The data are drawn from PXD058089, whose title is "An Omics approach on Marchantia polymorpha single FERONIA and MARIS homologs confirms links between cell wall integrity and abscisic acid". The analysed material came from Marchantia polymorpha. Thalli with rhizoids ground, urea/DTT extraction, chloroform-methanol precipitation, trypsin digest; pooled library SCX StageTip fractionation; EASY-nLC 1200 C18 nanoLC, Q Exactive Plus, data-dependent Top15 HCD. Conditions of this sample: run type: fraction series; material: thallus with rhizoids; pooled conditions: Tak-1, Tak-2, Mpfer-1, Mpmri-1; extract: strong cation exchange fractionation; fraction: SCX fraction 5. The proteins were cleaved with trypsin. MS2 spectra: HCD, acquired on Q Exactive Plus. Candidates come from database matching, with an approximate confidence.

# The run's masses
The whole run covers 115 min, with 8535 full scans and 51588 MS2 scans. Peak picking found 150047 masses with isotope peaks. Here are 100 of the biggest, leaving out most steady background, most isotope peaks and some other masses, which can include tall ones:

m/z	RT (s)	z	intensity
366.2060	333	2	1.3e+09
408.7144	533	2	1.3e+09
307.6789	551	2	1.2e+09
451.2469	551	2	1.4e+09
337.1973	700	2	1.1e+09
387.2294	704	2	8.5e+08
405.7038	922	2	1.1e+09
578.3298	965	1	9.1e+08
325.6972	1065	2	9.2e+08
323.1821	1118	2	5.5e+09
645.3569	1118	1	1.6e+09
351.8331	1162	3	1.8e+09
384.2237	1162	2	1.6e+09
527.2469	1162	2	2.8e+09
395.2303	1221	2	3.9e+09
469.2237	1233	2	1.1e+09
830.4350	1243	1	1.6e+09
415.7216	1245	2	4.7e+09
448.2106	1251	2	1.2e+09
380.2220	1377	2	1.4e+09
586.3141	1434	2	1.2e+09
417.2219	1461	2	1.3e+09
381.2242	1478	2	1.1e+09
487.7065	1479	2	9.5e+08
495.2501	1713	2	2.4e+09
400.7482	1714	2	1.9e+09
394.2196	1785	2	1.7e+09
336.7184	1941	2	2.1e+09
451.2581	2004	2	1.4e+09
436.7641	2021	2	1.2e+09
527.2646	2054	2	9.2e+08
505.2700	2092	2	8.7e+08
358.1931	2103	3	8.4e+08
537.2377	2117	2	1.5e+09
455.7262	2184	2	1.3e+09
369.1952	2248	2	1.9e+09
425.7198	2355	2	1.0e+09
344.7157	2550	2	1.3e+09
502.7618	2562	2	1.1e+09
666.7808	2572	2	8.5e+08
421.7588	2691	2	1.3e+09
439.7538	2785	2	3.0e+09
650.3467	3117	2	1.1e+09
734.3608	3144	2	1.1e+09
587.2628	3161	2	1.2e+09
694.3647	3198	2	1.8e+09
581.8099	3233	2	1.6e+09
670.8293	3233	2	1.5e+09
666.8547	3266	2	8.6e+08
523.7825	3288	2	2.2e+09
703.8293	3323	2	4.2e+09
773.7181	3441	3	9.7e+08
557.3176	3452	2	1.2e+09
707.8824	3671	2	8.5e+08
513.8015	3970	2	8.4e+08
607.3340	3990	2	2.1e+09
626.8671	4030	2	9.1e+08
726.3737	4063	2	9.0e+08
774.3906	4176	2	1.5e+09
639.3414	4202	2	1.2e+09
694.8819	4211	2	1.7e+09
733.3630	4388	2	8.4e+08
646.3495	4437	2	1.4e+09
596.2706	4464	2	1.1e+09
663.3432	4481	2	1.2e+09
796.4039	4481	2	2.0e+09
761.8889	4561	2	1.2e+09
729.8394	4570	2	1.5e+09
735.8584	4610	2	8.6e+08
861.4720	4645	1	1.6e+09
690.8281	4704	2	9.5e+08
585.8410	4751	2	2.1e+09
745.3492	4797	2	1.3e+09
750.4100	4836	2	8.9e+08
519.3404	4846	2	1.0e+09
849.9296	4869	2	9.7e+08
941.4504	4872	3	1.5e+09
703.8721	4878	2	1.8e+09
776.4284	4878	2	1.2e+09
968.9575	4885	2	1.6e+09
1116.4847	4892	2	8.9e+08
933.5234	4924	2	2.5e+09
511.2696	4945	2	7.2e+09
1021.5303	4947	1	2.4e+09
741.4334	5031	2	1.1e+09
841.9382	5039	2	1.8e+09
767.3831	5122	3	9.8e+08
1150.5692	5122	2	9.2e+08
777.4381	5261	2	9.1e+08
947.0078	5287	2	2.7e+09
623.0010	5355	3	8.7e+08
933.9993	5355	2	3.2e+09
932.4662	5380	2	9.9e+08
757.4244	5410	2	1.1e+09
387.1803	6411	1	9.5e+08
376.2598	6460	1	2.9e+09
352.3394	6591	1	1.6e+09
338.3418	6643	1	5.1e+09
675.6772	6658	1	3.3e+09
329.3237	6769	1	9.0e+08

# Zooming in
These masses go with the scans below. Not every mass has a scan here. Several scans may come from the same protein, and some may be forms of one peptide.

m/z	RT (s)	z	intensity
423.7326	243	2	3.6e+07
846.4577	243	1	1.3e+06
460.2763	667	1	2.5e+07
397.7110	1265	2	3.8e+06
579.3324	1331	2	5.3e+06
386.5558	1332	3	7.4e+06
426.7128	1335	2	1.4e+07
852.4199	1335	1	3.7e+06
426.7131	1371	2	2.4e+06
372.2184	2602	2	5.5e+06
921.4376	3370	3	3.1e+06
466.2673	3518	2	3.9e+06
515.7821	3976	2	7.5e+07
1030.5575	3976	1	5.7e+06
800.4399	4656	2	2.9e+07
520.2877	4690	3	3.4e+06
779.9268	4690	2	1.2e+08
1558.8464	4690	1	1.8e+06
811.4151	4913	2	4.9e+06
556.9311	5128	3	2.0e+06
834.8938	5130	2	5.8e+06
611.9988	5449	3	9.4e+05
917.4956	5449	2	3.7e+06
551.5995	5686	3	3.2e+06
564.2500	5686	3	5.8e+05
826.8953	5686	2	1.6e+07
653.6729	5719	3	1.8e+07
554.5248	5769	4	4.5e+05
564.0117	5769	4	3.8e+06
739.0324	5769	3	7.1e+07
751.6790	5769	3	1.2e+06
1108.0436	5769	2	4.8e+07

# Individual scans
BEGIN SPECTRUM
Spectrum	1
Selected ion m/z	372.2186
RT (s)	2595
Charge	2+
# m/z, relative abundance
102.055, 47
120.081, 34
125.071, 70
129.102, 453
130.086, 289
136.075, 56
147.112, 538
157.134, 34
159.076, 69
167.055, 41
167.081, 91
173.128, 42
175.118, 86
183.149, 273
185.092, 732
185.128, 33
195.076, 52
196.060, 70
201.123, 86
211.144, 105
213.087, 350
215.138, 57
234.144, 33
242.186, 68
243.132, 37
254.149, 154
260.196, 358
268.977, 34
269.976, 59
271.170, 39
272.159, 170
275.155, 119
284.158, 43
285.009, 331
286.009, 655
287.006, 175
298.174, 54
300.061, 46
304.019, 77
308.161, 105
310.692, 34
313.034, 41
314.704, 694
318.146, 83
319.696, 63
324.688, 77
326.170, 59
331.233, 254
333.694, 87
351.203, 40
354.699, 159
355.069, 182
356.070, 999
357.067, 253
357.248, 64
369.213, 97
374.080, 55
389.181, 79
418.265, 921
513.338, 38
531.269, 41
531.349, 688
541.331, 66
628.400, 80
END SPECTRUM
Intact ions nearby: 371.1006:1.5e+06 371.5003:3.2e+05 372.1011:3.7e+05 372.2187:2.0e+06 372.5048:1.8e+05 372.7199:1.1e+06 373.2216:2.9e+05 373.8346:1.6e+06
Proposed peptide: DPISALK [0.99]
From: Pyruvate dehydrogenase E1 component subunit alpha (AXG93_1052s1020, A0A176VU04)
Ion assignments: 147.11 y1+ | 260.20 y2+ | 331.23 y3+ | 418.27 y4+ | 531.35 y5+ | 628.40 y6+ | 314.70 y6++ | 213.09 b2+ | 326.17 b3+ | 129.10 y1-H2O+ | 130.09 y1-NH3+ | 242.19 y2-H2O+ | 201.12 y4-NH3++ | 513.34 y5-H2O+ | 195.08 b2-H2O+ | 308.16 b3-H2O+ | 185.09 a2+ | 298.17 a3+ | 157.13 int AL-CO | 159.08 int SA | 183.15 int PI-CO | 185.13 int AL | 211.14 int PI | 254.15 int ISA-H2O | 272.16 int ISA | 369.21 int PISA

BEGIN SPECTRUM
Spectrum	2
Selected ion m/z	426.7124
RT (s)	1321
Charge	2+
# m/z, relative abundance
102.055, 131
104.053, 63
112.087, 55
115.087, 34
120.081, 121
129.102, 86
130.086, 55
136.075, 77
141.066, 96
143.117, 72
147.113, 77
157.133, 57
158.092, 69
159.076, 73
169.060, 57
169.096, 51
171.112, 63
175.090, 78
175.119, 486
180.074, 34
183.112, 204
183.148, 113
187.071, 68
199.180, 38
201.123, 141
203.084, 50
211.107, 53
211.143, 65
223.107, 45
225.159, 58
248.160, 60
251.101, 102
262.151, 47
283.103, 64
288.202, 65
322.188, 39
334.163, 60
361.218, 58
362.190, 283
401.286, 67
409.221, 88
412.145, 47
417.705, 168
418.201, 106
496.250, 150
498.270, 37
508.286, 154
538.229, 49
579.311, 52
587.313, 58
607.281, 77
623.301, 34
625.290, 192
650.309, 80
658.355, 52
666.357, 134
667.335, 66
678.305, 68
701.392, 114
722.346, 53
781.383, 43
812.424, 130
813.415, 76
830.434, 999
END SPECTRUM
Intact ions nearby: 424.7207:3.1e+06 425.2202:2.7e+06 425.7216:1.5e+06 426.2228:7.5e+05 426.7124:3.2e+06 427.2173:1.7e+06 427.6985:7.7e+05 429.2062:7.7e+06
Proposed peptide: ADGTFVSR [0.99]
From: RRM domain-containing protein (AXG93_3352s1020, A0A176VE80)
Ion assignments: 175.12 y1+ | 262.15 y2+ | 361.22 y3+ | 508.29 y4+ | 666.36 y6+ | 781.38 y7+ | 187.07 b2+ | 678.31 b7+ | 158.09 y1-NH3+ | 169.06 b2-H2O+ | 159.08 a2+ | 650.31 a7+ | 417.71 precursor-H2O++ | 418.20 precursor-NH3++ | 112.09 immonium R-NH3 | 120.08 immonium F

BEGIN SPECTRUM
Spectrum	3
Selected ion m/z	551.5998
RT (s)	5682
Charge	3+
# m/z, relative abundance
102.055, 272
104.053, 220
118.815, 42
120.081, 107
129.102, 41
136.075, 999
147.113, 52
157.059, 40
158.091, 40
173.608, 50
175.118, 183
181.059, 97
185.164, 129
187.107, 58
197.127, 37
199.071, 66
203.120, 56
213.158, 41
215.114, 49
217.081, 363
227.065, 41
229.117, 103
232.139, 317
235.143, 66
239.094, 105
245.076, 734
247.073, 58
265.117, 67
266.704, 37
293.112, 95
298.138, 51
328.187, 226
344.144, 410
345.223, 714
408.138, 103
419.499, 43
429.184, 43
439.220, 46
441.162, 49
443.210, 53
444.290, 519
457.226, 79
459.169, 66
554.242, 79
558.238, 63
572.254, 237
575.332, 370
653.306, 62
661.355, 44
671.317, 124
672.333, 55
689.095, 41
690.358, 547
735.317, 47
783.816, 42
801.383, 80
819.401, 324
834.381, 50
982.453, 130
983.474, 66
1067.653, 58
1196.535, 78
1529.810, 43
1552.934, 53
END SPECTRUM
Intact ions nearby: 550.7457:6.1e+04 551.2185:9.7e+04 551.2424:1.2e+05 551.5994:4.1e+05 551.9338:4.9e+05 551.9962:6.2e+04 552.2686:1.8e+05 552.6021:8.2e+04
Proposed peptide: DEVLDVYEDMVLGR [0.99]
From: Pyruvate dehydrogenase E1 component subunit alpha (AXG93_1052s1020, A0A176VU04)
Ion assignments: 175.12 y1+ | 232.14 y2+ | 345.22 y3+ | 444.29 y4+ | 575.33 y5+ | 690.36 y6+ | 819.40 y7+ | 982.45 y8+ | 245.08 b2+ | 344.14 b3+ | 457.23 b4+ | 572.25 b5+ | 671.32 b6+ | 834.38 b7+ | 158.09 y1-NH3+ | 215.11 y2-NH3+ | 801.38 y7-H2O+ | 227.07 b2-H2O+ | 439.22 b4-H2O+ | 554.24 b5-H2O+ | 653.31 b6-H2O+ | 217.08 a2+ | 185.16 int VL-CO | 213.16 int VL | 229.12 int EV | 247.07 int DM | 265.12 int YE-CO | 293.11 int YE | 328.19 int VLD | 408.14 int YED | 102.06 immonium E | 104.05 immonium M | 136.08 immonium Y

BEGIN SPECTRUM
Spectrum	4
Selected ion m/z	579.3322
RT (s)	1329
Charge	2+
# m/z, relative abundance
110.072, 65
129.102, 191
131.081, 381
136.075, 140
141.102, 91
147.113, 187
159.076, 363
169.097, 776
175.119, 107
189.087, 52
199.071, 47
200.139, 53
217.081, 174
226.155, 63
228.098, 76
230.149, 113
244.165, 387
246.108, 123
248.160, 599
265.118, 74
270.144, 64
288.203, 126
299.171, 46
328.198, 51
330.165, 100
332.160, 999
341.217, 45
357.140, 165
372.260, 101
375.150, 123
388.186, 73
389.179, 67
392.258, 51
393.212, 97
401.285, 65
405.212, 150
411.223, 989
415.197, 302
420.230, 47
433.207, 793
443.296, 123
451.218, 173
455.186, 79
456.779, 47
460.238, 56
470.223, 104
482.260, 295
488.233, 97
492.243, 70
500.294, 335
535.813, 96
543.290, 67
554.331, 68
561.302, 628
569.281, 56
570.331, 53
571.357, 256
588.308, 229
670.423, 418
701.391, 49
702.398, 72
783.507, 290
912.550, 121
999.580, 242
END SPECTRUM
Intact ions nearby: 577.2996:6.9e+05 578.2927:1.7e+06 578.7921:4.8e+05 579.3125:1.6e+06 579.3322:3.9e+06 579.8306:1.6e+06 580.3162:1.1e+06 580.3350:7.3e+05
Proposed peptide: SASELVQAKPK [0.99]
From: Pyruvate dehydrogenase E1 component subunit alpha (AXG93_1052s1020, A0A176VU04)
Ion assignments: 147.11 y1+ | 244.17 y2+ | 372.26 y3+ | 443.30 y4+ | 571.36 y5+ | 670.42 y6+ | 783.51 y7+ | 392.26 y7++ | 912.55 y8+ | 456.78 y8++ | 999.58 y9+ | 500.29 y9++ | 535.81 y10++ | 159.08 b2+ | 246.11 b3+ | 375.15 b4+ | 488.23 b5+ | 129.10 y1-H2O+ | 226.16 y2-H2O+ | 554.33 y5-NH3+ | 228.10 b3-H2O+ | 357.14 b4-H2O+ | 470.22 b5-H2O+ | 131.08 a2+ | 460.24 a5+ | 299.17 int VQA | 328.20 int QAK | 330.17 int SEL | 341.22 int LVQ

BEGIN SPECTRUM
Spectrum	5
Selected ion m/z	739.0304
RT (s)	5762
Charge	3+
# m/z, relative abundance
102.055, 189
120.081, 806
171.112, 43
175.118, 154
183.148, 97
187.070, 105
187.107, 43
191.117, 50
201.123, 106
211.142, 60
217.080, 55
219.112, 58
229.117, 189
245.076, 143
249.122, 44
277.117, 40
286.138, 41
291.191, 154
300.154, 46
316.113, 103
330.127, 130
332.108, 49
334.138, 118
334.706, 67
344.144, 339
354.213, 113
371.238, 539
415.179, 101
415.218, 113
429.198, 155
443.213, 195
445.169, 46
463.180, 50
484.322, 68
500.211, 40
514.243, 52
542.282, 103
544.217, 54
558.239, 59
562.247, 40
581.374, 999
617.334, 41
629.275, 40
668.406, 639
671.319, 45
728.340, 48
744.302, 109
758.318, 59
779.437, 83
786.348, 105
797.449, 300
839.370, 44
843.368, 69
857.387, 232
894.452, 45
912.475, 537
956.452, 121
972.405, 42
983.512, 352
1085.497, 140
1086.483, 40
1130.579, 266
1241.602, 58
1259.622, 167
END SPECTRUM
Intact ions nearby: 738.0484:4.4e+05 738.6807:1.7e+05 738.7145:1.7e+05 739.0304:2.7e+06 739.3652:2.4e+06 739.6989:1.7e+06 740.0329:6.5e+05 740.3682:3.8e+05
Proposed peptide: IDDVVEDAVEFADESPLPVR [0.99]
From: Pyruvate dehydrogenase E1 component subunit alpha (AXG93_1052s1020, A0A176VU04)
Ion assignments: 175.12 y1+ | 371.24 y3+ | 484.32 y4+ | 581.37 y5+ | 291.19 y5++ | 668.41 y6+ | 334.71 y6++ | 797.45 y7+ | 912.48 y8+ | 983.51 y9+ | 1130.58 y10+ | 1259.62 y11+ | 229.12 b2+ | 344.14 b3+ | 443.21 b4+ | 542.28 b5+ | 671.32 b6+ | 786.35 b7+ | 857.39 b8+ | 956.45 b9+ | 1085.50 b10+ | 354.21 y3-NH3+ | 779.44 y7-H2O+ | 1241.60 y11-H2O+ | 839.37 b8-H2O+ | 201.12 a2+ | 415.22 a4+ | 171.11 int AV | 183.15 int PL-CO | 187.07 int DA | 191.12 int FA-CO | 211.14 int PL | 217.08 int ES | 219.11 int FA | 245.08 int ED | 249.12 int EF-CO | 277.12 int EF | 286.14 int DAV | 300.15 int AVE | 316.11 int EDA | 330.13 int DDV | 332.11 int DES | 334.14 int FAD | 415.18 int VEDA | 429.20 int DDVV | 463.18 int EFAD | 102.06 immonium E | 120.08 immonium F

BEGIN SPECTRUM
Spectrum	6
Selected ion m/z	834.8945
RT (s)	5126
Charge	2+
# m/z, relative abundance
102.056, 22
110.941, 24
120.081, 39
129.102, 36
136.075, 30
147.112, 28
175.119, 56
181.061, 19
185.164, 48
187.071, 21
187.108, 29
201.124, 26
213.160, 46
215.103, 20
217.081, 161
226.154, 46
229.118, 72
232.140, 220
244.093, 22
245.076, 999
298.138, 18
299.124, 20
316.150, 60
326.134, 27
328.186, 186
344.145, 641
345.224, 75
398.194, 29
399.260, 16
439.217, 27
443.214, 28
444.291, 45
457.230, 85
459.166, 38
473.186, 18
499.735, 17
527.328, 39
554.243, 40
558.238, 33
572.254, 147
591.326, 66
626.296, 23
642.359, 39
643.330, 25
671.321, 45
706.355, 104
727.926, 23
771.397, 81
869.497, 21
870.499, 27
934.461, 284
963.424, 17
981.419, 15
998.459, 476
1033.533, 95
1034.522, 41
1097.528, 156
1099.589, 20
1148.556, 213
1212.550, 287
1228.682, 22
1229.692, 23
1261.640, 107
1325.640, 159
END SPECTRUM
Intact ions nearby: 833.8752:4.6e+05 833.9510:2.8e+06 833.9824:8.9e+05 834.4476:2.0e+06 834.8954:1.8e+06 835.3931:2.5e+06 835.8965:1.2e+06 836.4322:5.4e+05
Compared with scan 3, this peptide measures about 16.00 Da heavier. Shared peaks include scan 3's b3+, b4+, b5+, b6+, y1+, y2+, y3+ and y4+. Moved by the same mass: that scan's y5+ to 591.33, y6+ to 706.36, y8+ to 998.46.
Proposed peptide: DEVLDVYEDM[+15.9949]VLGR [0.99]
From: Pyruvate dehydrogenase E1 component subunit alpha (AXG93_1052s1020, A0A176VU04)
Ion assignments: 175.12 y1+ | 232.14 y2+ | 345.22 y3+ | 444.29 y4+ | 591.33 y5+ | 706.36 y6+ | 998.46 y8+ | 499.74 y8++ | 1097.53 y9+ | 1212.55 y10+ | 1325.64 y11+ | 245.08 b2+ | 344.15 b3+ | 457.23 b4+ | 572.25 b5+ | 671.32 b6+ | 963.42 b8+ | 527.33 y5-CH4SO+ | 642.36 y6-CH4SO+ | 771.40 y7-CH4SO+ | 934.46 y8-CH4SO+ | 1033.53 y9-CH4SO+ | 1148.56 y10-CH4SO+ | 1261.64 y11-CH4SO+ | 326.13 b3-H2O+ | 439.22 b4-H2O+ | 554.24 b5-H2O+ | 217.08 a2+ | 316.15 a3+ | 643.33 a6+ | 185.16 int VL-CO | 187.11 int DV-CO | 201.12 int EV-CO | 213.16 int VL | 215.10 int DV | 229.12 int EV | 328.19 int VLD | 102.06 immonium E | 136.08 immonium Y

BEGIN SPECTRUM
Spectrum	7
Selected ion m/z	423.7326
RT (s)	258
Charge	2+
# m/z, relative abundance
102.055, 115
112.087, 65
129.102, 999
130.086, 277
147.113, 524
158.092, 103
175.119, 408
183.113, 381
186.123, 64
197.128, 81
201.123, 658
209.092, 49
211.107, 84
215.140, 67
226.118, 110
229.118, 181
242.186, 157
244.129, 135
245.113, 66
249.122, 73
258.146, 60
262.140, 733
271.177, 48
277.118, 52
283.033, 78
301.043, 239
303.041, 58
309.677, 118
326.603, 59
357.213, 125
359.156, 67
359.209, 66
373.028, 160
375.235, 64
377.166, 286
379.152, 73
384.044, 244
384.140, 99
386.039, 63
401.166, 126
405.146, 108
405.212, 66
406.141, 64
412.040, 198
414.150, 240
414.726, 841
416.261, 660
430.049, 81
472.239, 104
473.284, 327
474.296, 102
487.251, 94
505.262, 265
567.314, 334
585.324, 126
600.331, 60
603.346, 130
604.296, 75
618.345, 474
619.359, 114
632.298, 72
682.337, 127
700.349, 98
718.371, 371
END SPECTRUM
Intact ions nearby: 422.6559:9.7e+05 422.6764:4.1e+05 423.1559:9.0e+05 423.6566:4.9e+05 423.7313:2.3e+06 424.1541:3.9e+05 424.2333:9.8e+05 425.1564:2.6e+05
Proposed peptide: EVLKDDK [0.99]
From: Pyruvate dehydrogenase E1 component subunit alpha (AXG93_1052s1020, A0A176VU04)
Ion assignments: 147.11 y1+ | 262.14 y2+ | 377.17 y3+ | 505.26 y4+ | 618.35 y5+ | 309.68 y5++ | 359.21 y6++ | 229.12 b2+ | 585.32 b5+ | 700.35 b6+ | 129.10 y1-H2O+ | 130.09 y1-NH3+ | 244.13 y2-H2O+ | 245.11 y2-NH3+ | 359.16 y3-H2O+ | 487.25 y4-H2O+ | 600.33 y5-H2O+ | 211.11 b2-H2O+ | 567.31 b5-H2O+ | 682.34 b6-H2O+ | 102.06 a1+ | 201.12 a2+ | 414.73 precursor-H2O++ | 242.19 int LK | 357.21 int LKD | 472.24 int LKDD

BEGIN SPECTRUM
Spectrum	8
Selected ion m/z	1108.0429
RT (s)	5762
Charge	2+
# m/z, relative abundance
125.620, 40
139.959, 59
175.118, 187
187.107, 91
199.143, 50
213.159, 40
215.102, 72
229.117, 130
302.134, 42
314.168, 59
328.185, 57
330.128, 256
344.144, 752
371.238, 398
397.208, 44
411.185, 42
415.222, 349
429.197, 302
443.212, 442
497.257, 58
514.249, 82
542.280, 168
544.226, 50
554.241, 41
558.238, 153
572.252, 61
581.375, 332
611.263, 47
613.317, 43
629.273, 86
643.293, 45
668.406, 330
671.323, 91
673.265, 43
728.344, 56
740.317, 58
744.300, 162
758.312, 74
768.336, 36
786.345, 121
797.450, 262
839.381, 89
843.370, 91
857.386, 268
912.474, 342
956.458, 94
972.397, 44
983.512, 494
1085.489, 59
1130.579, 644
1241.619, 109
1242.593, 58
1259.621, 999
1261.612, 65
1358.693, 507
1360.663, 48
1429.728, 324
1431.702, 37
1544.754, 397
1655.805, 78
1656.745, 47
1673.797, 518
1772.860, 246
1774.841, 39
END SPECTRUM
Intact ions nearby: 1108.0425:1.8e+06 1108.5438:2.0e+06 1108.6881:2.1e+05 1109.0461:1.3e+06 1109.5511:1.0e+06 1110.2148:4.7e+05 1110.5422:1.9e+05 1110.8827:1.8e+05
The same neutral mass as scan 5, at another charge and at about the same time. The peaks in common include that scan's y3+, y5+, y6+, y7+, y8+, y9+, y10+ and y11+.
Proposed peptide: IDDVVEDAVEFADESPLPVR [0.99]
From: Pyruvate dehydrogenase E1 component subunit alpha (AXG93_1052s1020, A0A176VU04)
Ion assignments: 175.12 y1+ | 371.24 y3+ | 581.38 y5+ | 668.41 y6+ | 797.45 y7+ | 912.47 y8+ | 983.51 y9+ | 1130.58 y10+ | 1259.62 y11+ | 1358.69 y12+ | 1429.73 y13+ | 1544.75 y14+ | 1673.80 y15+ | 1772.86 y16+ | 229.12 b2+ | 344.14 b3+ | 443.21 b4+ | 542.28 b5+ | 671.32 b6+ | 786.35 b7+ | 857.39 b8+ | 956.46 b9+ | 1085.49 b10+ | 1241.62 y11-H2O+ | 1242.59 y11-NH3+ | 768.34 b7-H2O+ | 839.38 b8-H2O+ | 187.11 int DV-CO | 199.14 int VV | 215.10 int DV | 314.17 int DVV | 328.19 int VVE | 330.13 int DDV | 429.20 int DDVV

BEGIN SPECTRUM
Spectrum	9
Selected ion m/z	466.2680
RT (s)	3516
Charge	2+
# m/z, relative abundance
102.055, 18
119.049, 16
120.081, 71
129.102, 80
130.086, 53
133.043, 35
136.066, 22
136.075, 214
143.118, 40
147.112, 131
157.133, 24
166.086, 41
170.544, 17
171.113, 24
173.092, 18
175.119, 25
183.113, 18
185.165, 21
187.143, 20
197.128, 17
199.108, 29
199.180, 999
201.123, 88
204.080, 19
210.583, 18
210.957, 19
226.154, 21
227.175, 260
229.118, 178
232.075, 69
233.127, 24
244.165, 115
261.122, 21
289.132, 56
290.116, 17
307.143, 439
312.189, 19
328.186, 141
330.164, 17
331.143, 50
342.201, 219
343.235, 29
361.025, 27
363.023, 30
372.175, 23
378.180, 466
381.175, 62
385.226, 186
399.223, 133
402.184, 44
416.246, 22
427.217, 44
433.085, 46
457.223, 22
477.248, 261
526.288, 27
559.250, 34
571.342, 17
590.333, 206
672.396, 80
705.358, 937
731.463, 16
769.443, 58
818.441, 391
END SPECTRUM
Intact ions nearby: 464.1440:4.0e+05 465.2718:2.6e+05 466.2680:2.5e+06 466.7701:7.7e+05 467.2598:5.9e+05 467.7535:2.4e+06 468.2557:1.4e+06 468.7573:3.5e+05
Proposed peptide: ILDIVAC[+57.0215]K [0.99]
From: RRM domain-containing protein (AXG93_3352s1020, A0A176VE80)
Ion assignments: 147.11 y1+ | 307.14 y2+ | 378.18 y3+ | 477.25 y4+ | 590.33 y5+ | 705.36 y6+ | 818.44 y7+ | 227.18 b2+ | 342.20 b3+ | 129.10 y1-H2O+ | 130.09 y1-NH3+ | 289.13 y2-H2O+ | 290.12 y2-NH3+ | 199.18 a2+ | 143.12 int VA-CO | 171.11 int VA | 201.12 int LD-CO | 204.08 int AC[+57.0215]-CO | 229.12 int LD | 232.08 int AC[+57.0215] | 328.19 int DIV | 331.14 int VAC[+57.0215] | 399.22 int DIVA | 133.04 immonium C(cam)

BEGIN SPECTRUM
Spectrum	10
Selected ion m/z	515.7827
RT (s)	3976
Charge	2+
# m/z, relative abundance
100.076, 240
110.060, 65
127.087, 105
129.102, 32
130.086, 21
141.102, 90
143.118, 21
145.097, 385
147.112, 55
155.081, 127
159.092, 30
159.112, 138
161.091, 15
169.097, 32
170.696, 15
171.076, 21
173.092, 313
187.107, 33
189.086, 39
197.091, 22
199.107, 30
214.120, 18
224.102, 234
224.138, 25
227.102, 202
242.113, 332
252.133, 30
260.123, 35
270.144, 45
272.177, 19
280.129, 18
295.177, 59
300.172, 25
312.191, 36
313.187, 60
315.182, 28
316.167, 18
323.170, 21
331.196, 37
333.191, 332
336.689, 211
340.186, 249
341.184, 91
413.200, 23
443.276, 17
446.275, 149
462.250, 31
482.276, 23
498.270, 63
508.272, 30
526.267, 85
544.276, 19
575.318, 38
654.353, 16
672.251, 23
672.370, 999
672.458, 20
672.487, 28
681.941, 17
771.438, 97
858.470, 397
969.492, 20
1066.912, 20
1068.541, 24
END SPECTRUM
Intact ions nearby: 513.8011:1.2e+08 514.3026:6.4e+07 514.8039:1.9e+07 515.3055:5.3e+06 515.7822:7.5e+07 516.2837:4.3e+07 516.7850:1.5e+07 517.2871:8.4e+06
Proposed peptide: ATSVPEIWK [0.99]
From: Pyruvate dehydrogenase E1 component subunit alpha (AXG93_1052s1020, A0A176VU04)
Ion assignments: 147.11 y1+ | 333.19 y2+ | 446.28 y3+ | 575.32 y4+ | 672.37 y5+ | 336.69 y5++ | 771.44 y6+ | 858.47 y7+ | 173.09 b2+ | 260.12 b3+ | 129.10 y1-H2O+ | 130.09 y1-NH3+ | 315.18 y2-H2O+ | 316.17 y2-NH3+ | 155.08 b2-H2O+ | 242.11 b3-H2O+ | 341.18 b4-H2O+ | 145.10 a2+ | 159.11 int SV-CO | 161.09 int TS-CO | 169.10 int SV-H2O | 171.08 int TS-H2O | 187.11 int SV | 189.09 int TS | 199.11 int PE-CO | 227.10 int PE | 272.18 int IW-CO | 300.17 int IW | 340.19 int PEI | 413.20 int SVPE | 526.27 int PEIW | 159.09 immonium W

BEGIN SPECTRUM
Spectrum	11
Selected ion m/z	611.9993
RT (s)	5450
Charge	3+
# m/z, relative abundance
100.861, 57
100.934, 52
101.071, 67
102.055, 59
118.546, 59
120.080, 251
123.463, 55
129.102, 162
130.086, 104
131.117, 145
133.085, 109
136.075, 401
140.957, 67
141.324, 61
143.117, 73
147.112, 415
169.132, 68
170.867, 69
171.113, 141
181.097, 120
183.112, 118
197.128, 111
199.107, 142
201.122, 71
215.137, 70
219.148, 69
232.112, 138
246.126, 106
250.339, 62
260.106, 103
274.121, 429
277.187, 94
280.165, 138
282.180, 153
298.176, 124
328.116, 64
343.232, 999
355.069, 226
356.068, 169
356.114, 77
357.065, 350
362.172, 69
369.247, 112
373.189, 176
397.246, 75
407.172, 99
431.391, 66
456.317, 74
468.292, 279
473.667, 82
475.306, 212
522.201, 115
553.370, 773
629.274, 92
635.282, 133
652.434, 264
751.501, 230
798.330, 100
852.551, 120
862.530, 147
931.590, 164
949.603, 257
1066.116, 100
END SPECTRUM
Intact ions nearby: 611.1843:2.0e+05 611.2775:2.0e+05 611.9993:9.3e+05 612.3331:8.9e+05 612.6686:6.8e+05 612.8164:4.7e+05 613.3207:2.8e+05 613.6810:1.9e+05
Proposed peptide: IC[+57.0215]VFDYSPTVVPIPVK [0.99]
From: Stress-response A/B barrel domain-containing protein (AXG93_509s1010, A0A176W9E3)
Ion assignments: 147.11 y1+ | 343.23 y3+ | 456.32 y4+ | 553.37 y5+ | 277.19 y5++ | 652.43 y6+ | 751.50 y7+ | 852.55 y8+ | 949.60 y9+ | 475.31 y9++ | 274.12 b2+ | 373.19 b3+ | 635.28 b5+ | 129.10 y1-H2O+ | 130.09 y1-NH3+ | 931.59 y9-H2O+ | 246.13 a2+ | 169.13 int VP-CO | 171.11 int PT-CO | 181.10 int PT-H2O | 183.11 int TV-H2O | 197.13 int VP | 199.11 int PT | 201.12 int TV | 232.11 int C[+57.0215]V-CO | 260.11 int C[+57.0215]V | 280.17 int PTV-H2O | 298.18 int PTV | 362.17 int VFD | 407.17 int C[+57.0215]VF | 522.20 int C[+57.0215]VFD | 120.08 immonium F | 136.08 immonium Y

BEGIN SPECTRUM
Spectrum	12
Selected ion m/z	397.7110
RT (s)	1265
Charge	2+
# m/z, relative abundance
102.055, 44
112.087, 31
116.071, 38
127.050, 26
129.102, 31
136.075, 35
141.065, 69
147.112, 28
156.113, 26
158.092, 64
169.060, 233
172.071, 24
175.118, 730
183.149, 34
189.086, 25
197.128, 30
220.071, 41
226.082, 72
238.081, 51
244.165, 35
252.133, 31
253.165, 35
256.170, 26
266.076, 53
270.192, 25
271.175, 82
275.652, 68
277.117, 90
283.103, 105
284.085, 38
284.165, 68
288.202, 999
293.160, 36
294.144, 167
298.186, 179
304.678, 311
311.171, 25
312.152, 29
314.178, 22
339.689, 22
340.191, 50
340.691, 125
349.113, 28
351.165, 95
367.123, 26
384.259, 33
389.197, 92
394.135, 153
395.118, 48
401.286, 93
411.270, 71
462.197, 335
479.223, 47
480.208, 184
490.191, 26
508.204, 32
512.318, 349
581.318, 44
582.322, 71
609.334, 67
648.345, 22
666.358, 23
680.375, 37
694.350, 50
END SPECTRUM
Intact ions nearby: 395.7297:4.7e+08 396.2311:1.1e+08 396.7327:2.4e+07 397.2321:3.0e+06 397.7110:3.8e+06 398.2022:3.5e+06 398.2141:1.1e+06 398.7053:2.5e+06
Proposed peptide: QGSSFLR [0.75]
From: Homeobox domain-containing protein (MARPO_0013s0027, A0A2R6XI66), if the peptide is right
Ion assignments: 175.12 y1+ | 288.20 y2+ | 609.33 y5+ | 666.36 y6+ | 270.19 y2-H2O+ | 271.18 y2-NH3+ | 648.35 y6-H2O+ | 169.06 b2-NH3+ | 490.19 b5-NH3+ | 158.09 a2+ | 389.20 precursor-NH3++ | 112.09 immonium R-NH3

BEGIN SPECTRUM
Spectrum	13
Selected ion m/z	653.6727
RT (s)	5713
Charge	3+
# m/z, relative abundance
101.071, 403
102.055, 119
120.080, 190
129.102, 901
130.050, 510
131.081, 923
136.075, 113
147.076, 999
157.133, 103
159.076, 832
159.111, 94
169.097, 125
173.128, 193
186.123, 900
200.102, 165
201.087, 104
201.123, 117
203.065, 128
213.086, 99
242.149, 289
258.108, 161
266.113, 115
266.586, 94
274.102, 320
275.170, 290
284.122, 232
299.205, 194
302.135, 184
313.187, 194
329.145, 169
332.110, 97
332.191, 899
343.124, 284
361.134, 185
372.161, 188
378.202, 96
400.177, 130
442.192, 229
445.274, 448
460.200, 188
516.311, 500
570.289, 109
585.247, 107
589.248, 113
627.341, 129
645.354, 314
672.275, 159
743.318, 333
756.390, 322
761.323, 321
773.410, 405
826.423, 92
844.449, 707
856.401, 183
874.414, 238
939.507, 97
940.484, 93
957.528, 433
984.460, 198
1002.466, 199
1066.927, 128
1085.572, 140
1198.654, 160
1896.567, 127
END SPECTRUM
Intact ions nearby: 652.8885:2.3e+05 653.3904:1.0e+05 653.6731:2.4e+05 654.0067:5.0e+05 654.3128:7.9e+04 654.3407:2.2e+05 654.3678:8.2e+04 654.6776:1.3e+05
Proposed peptide: not identified

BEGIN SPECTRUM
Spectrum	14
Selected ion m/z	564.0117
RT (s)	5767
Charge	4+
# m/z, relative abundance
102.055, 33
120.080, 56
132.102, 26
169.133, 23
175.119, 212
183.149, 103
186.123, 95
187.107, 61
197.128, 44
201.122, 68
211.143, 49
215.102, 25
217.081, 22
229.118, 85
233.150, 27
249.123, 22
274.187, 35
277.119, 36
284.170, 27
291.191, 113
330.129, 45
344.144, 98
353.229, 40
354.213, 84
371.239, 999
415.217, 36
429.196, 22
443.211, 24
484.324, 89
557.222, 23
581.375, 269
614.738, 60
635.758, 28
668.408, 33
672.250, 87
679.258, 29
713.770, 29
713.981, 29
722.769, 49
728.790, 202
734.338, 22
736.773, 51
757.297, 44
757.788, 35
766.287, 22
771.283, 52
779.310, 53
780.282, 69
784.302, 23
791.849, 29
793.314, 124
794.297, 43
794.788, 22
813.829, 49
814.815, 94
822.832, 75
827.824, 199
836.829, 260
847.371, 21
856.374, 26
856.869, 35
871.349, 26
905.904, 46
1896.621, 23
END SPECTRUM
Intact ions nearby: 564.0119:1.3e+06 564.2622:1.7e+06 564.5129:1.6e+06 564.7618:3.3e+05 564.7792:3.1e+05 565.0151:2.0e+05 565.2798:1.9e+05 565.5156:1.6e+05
Compared with scan 8, this peptide measures about 37.95 Da heavier. The peaks in common include scan 8's b2+, b3+, b4+, y1+, y3+, y5+ and y6+.
Proposed peptide: IDDVVEDAVEFADESPLPVR and a calcium ion in place of two protons (+37.947 Da), position not fixed by the fragments [0.90]
From: Pyruvate dehydrogenase E1 component subunit alpha (AXG93_1052s1020, A0A176VU04)
Ion assignments: 175.12 y1+ | 274.19 y2+ | 371.24 y3+ | 186.12 y3++ | 484.32 y4+ | 581.38 y5+ | 291.19 y5++ | 668.41 y6+ | 734.34 y13++ | 791.85 y14++ | 856.37 y15++ | 905.90 y16++ | 229.12 b2+ | 344.14 b3+ | 443.21 b4+ | 353.23 y3-H2O+ | 354.21 y3-NH3+ | 847.37 y15-H2O++ | 201.12 a2+ | 415.22 a4+ | 169.13 int PV-CO | 183.15 int PL-CO | 187.11 int DV-CO | 197.13 int PV | 211.14 int PL | 215.10 int DV | 217.08 int ES | 330.13 int DDV | 429.20 int DDVV | 102.06 immonium E | 120.08 immonium F | 856.87 y15++ isotope

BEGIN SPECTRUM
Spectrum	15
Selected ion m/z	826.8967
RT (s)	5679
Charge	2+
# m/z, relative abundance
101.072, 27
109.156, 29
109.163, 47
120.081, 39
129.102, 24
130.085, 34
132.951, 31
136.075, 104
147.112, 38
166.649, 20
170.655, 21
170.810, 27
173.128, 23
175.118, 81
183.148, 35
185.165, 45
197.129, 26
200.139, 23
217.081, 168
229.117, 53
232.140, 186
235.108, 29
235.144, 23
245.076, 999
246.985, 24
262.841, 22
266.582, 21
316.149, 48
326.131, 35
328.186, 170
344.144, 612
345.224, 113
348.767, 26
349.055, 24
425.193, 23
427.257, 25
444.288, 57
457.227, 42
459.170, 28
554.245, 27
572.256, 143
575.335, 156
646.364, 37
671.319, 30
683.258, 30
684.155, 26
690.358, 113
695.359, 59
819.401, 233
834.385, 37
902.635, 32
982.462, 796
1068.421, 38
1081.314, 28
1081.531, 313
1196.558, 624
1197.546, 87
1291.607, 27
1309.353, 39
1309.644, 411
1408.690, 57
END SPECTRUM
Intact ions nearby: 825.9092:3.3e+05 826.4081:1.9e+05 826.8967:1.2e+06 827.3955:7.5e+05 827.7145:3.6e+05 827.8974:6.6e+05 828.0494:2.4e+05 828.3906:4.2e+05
Same neutral mass as scan 3, in a different charge state and at about the same time. Recurring here: scan 3's y1+, y2+, y3+, y4+, y5+, y6+, y7+ and y8+.
Proposed peptide: DEVLDVYEDMVLGR [0.99]
From: Pyruvate dehydrogenase E1 component subunit alpha (AXG93_1052s1020, A0A176VU04)
Ion assignments: 175.12 y1+ | 232.14 y2+ | 345.22 y3+ | 444.29 y4+ | 575.34 y5+ | 690.36 y6+ | 819.40 y7+ | 982.46 y8+ | 1081.53 y9+ | 1196.56 y10+ | 1309.64 y11+ | 245.08 b2+ | 344.14 b3+ | 457.23 b4+ | 572.26 b5+ | 671.32 b6+ | 834.39 b7+ | 326.13 b3-H2O+ | 554.25 b5-H2O+ | 217.08 a2+ | 316.15 a3+ | 229.12 int EV | 328.19 int VLD | 427.26 int VLDV | 136.08 immonium Y

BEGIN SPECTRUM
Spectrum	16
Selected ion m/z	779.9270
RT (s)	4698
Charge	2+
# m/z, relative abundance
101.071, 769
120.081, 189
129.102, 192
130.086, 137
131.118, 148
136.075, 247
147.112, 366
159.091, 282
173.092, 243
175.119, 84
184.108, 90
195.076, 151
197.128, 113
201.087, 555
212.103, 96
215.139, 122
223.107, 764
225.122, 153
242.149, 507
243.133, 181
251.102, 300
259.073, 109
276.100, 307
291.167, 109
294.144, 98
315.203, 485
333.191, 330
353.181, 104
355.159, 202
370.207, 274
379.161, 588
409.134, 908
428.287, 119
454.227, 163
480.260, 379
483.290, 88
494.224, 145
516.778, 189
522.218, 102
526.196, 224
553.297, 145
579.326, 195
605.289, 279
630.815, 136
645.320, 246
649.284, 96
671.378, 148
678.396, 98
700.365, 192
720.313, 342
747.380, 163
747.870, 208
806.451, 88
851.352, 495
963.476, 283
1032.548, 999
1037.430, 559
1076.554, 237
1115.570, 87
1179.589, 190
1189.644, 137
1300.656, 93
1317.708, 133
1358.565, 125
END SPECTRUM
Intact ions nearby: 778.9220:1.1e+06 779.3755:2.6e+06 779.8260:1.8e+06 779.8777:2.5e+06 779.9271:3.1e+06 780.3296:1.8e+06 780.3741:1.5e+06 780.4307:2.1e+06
Proposed peptide: IQQLIDDYAALPAK [0.99]
From: Stress-response A/B barrel domain-containing protein (AXG93_509s1010, A0A176W9E3)
Ion assignments: 147.11 y1+ | 315.20 y3+ | 428.29 y4+ | 963.48 y9+ | 1076.55 y10+ | 1189.64 y11+ | 1317.71 y12+ | 242.15 b2+ | 370.21 b3+ | 483.29 b4+ | 129.10 y1-H2O+ | 130.09 y1-NH3+ | 225.12 b2-NH3+ | 353.18 b3-NH3+ | 101.07 immonium Q | 136.08 immonium Y

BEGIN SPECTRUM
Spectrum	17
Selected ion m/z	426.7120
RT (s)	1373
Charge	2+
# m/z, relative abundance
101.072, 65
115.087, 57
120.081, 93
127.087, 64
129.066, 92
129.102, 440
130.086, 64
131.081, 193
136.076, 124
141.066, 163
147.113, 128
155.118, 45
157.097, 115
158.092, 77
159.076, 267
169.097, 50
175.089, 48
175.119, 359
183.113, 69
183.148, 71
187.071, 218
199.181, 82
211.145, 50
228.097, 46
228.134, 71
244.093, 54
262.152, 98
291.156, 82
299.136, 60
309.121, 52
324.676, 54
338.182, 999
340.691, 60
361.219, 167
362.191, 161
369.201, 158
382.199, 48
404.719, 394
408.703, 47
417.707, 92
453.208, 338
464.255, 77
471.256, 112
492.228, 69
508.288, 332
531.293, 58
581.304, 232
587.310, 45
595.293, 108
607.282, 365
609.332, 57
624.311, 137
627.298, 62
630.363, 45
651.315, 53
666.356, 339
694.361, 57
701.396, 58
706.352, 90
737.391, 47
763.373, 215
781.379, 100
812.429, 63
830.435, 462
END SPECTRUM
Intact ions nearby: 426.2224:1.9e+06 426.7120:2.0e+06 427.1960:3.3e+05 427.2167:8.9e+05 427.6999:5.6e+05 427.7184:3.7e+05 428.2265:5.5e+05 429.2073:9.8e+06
The same precursor as scan 2. The peaks in common include that scan's b2+, y1+, y2+, y3+, y4+, y6+ and y7+.
Proposed peptide: ADGTFVSR [0.90]
From: RRM domain-containing protein (AXG93_3352s1020, A0A176VE80)
Ion assignments: 175.12 y1+ | 262.15 y2+ | 361.22 y3+ | 508.29 y4+ | 609.33 y5+ | 666.36 y6+ | 781.38 y7+ | 187.07 b2+ | 244.09 b3+ | 158.09 y1-NH3+ | 324.68 y6-H2O++ | 763.37 y7-H2O+ | 159.08 a2+ | 417.71 precursor-H2O++ | 120.08 immonium F

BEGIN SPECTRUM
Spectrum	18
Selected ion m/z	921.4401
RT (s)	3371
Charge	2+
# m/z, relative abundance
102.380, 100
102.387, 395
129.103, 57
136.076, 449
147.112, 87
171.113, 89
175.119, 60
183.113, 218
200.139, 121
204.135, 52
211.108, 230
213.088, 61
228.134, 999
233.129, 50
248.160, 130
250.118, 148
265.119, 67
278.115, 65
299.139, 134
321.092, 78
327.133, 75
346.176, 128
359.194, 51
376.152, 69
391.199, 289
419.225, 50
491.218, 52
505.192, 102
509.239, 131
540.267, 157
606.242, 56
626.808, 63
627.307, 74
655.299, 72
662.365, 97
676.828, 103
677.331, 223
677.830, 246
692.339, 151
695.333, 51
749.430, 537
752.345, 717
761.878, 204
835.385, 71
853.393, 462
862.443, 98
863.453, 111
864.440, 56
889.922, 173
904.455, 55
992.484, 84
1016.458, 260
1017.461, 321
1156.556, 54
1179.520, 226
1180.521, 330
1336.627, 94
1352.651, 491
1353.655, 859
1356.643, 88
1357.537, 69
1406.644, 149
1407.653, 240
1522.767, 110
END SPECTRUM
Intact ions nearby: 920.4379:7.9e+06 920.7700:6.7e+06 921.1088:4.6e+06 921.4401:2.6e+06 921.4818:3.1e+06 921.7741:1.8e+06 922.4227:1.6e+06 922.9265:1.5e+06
Proposed peptide: no peptide assigned

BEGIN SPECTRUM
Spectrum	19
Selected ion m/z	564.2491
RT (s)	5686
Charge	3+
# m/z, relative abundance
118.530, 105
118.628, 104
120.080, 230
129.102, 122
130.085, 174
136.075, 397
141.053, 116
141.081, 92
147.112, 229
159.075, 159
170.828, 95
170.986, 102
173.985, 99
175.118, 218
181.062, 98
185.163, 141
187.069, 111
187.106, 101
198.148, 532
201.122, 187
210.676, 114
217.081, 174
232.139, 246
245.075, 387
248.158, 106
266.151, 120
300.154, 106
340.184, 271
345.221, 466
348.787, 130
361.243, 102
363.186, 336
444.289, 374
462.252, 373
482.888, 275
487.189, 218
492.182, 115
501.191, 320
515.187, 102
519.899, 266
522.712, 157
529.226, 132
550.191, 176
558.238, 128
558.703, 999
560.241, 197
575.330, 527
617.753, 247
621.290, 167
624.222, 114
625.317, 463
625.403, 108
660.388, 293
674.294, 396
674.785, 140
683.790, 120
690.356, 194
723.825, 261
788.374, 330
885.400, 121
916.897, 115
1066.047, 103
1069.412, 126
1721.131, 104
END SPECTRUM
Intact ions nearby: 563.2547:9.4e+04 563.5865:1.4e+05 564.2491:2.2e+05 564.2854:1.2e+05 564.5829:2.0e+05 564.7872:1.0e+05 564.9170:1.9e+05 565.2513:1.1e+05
Relative to scan 15, the neutral mass is about 37.95 Da heavier. The peaks in common include that scan's b2+, y1+, y2+, y3+, y4+, y5+ and y6+.
Proposed peptide: DEVLDVYEDMVLGR and a calcium ion in place of two protons (+37.947 Da), position not fixed by the fragments [0.90]
From: Pyruvate dehydrogenase E1 component subunit alpha (AXG93_1052s1020, A0A176VU04)
Ion assignments: 175.12 y1+ | 232.14 y2+ | 345.22 y3+ | 444.29 y4+ | 575.33 y5+ | 690.36 y6+ | 560.24 y9++ | 617.75 y10++ | 674.29 y11++ | 723.83 y12++ | 482.89 y12+++ | 245.08 b2+ | 217.08 a2+ | 558.24 precursor-H2O+++ | 136.08 immonium Y

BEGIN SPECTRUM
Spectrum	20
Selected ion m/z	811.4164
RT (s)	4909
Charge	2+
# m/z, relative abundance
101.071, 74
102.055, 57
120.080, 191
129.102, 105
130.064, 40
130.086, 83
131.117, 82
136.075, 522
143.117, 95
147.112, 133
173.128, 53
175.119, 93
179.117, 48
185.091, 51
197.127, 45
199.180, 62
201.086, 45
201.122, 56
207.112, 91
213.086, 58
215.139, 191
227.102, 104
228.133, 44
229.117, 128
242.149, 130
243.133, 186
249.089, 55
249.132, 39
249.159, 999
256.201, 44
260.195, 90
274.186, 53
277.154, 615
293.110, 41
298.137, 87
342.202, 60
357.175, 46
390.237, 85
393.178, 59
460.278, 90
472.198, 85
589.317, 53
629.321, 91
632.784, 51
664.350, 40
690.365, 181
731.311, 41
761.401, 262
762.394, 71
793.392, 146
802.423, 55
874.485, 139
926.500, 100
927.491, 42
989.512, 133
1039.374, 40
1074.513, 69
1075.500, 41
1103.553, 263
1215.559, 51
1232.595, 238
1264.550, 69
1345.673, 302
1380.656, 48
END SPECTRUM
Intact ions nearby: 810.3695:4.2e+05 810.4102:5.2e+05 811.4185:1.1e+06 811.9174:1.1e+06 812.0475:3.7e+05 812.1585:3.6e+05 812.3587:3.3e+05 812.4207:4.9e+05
Proposed peptide: YILENDLATEAELK [0.99]
From: Pyruvate dehydrogenase E1 component subunit alpha (AXG93_1052s1020, A0A176VU04)
Ion assignments: 147.11 y1+ | 260.20 y2+ | 460.28 y4+ | 589.32 y5+ | 690.37 y6+ | 761.40 y7+ | 874.49 y8+ | 989.51 y9+ | 1103.55 y10+ | 1232.60 y11+ | 1345.67 y12+ | 277.15 b2+ | 390.24 b3+ | 129.10 y1-H2O+ | 130.09 y1-NH3+ | 1215.56 y11-NH3+ | 249.16 a2+ | 201.09 int EA | 201.12 int DL-CO | 215.14 int LE-CO | 229.12 int DL | 243.13 int LE | 357.18 int LEN | 472.20 int LEND | 102.06 immonium E | 136.08 immonium Y

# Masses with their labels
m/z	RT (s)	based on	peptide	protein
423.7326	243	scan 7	EVLKDDK	Pyruvate dehydrogenase E1 component subunit alpha (A0A176VU04)
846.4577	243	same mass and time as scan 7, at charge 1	EVLKDDK	Pyruvate dehydrogenase E1 component subunit alpha (A0A176VU04)
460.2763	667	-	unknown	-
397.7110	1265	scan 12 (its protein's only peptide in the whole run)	QGSSFLR (uncertain)	Homeobox domain-containing protein (A0A2R6XI66), if the peptide is right (rests on one peptide)
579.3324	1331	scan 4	SASELVQAKPK	Pyruvate dehydrogenase E1 component subunit alpha (A0A176VU04)
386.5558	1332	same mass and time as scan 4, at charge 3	SASELVQAKPK	Pyruvate dehydrogenase E1 component subunit alpha (A0A176VU04)
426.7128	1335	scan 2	ADGTFVSR	RRM domain-containing protein (A0A176VE80)
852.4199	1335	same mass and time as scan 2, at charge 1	ADGTFVSR	RRM domain-containing protein (A0A176VE80)
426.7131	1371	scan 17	ADGTFVSR	RRM domain-containing protein (A0A176VE80)
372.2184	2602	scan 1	DPISALK	Pyruvate dehydrogenase E1 component subunit alpha (A0A176VU04)
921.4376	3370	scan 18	unknown	-
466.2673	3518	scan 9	ILDIVAC[+57.0215]K	RRM domain-containing protein (A0A176VE80)
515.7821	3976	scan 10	ATSVPEIWK	Pyruvate dehydrogenase E1 component subunit alpha (A0A176VU04)
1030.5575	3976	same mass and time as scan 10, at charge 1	ATSVPEIWK	Pyruvate dehydrogenase E1 component subunit alpha (A0A176VU04)
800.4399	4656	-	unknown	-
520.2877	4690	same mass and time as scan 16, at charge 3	IQQLIDDYAALPAK	Stress-response A/B barrel domain-containing protein (A0A176W9E3)
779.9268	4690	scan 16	IQQLIDDYAALPAK	Stress-response A/B barrel domain-containing protein (A0A176W9E3)
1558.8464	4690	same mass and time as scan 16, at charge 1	IQQLIDDYAALPAK	Stress-response A/B barrel domain-containing protein (A0A176W9E3)
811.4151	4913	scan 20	YILENDLATEAELK	Pyruvate dehydrogenase E1 component subunit alpha (A0A176VU04)
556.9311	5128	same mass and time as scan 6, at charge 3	DEVLDVYEDM[+15.9949]VLGR	Pyruvate dehydrogenase E1 component subunit alpha (A0A176VU04)
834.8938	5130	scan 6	DEVLDVYEDM[+15.9949]VLGR	Pyruvate dehydrogenase E1 component subunit alpha (A0A176VU04)
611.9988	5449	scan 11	IC[+57.0215]VFDYSPTVVPIPVK	Stress-response A/B barrel domain-containing protein (A0A176W9E3)
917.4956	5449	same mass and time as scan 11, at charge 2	IC[+57.0215]VFDYSPTVVPIPVK	Stress-response A/B barrel domain-containing protein (A0A176W9E3)
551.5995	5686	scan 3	DEVLDVYEDMVLGR	Pyruvate dehydrogenase E1 component subunit alpha (A0A176VU04)
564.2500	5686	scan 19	DEVLDVYEDMVLGR and a calcium ion in place of two protons (+37.947 Da), position not fixed by the fragments	Pyruvate dehydrogenase E1 component subunit alpha (A0A176VU04)
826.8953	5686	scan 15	DEVLDVYEDMVLGR	Pyruvate dehydrogenase E1 component subunit alpha (A0A176VU04)
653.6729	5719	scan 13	unknown	-
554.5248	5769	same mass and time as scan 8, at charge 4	IDDVVEDAVEFADESPLPVR	Pyruvate dehydrogenase E1 component subunit alpha (A0A176VU04)
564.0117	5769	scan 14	IDDVVEDAVEFADESPLPVR with a calcium ion in place of two protons (+37.947 Da) (unlocalised)	Pyruvate dehydrogenase E1 component subunit alpha (A0A176VU04)
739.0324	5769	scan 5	IDDVVEDAVEFADESPLPVR	Pyruvate dehydrogenase E1 component subunit alpha (A0A176VU04)
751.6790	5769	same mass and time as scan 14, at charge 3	IDDVVEDAVEFADESPLPVR plus a calcium ion in place of two protons (+37.947 Da), site not determined	Pyruvate dehydrogenase E1 component subunit alpha (A0A176VU04)
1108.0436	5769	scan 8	IDDVVEDAVEFADESPLPVR	Pyruvate dehydrogenase E1 component subunit alpha (A0A176VU04)

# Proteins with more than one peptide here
- Scans 1, 3, 4, 5, 6, 7, 8, 10, 14, 15, 19 and 20: 7 peptides of Pyruvate dehydrogenase E1 component subunit alpha (AXG93_1052s1020, A0A176VU04). These scans cover residues 67-77, 88-101, 217-223, 274-282, 353-359, 361-374 and 380-399 of its 435 residues.
- Scans 2, 9 and 17: 2 peptides of RRM domain-containing protein (AXG93_3352s1020, A0A176VE80). These scans cover residues 39-46 and 96-103 of its 239 residues.
- Scans 11 and 16: 2 peptides of Stress-response A/B barrel domain-containing protein (AXG93_509s1010, A0A176W9E3). These scans cover residues 28-41 and 100-115 of its 117 residues.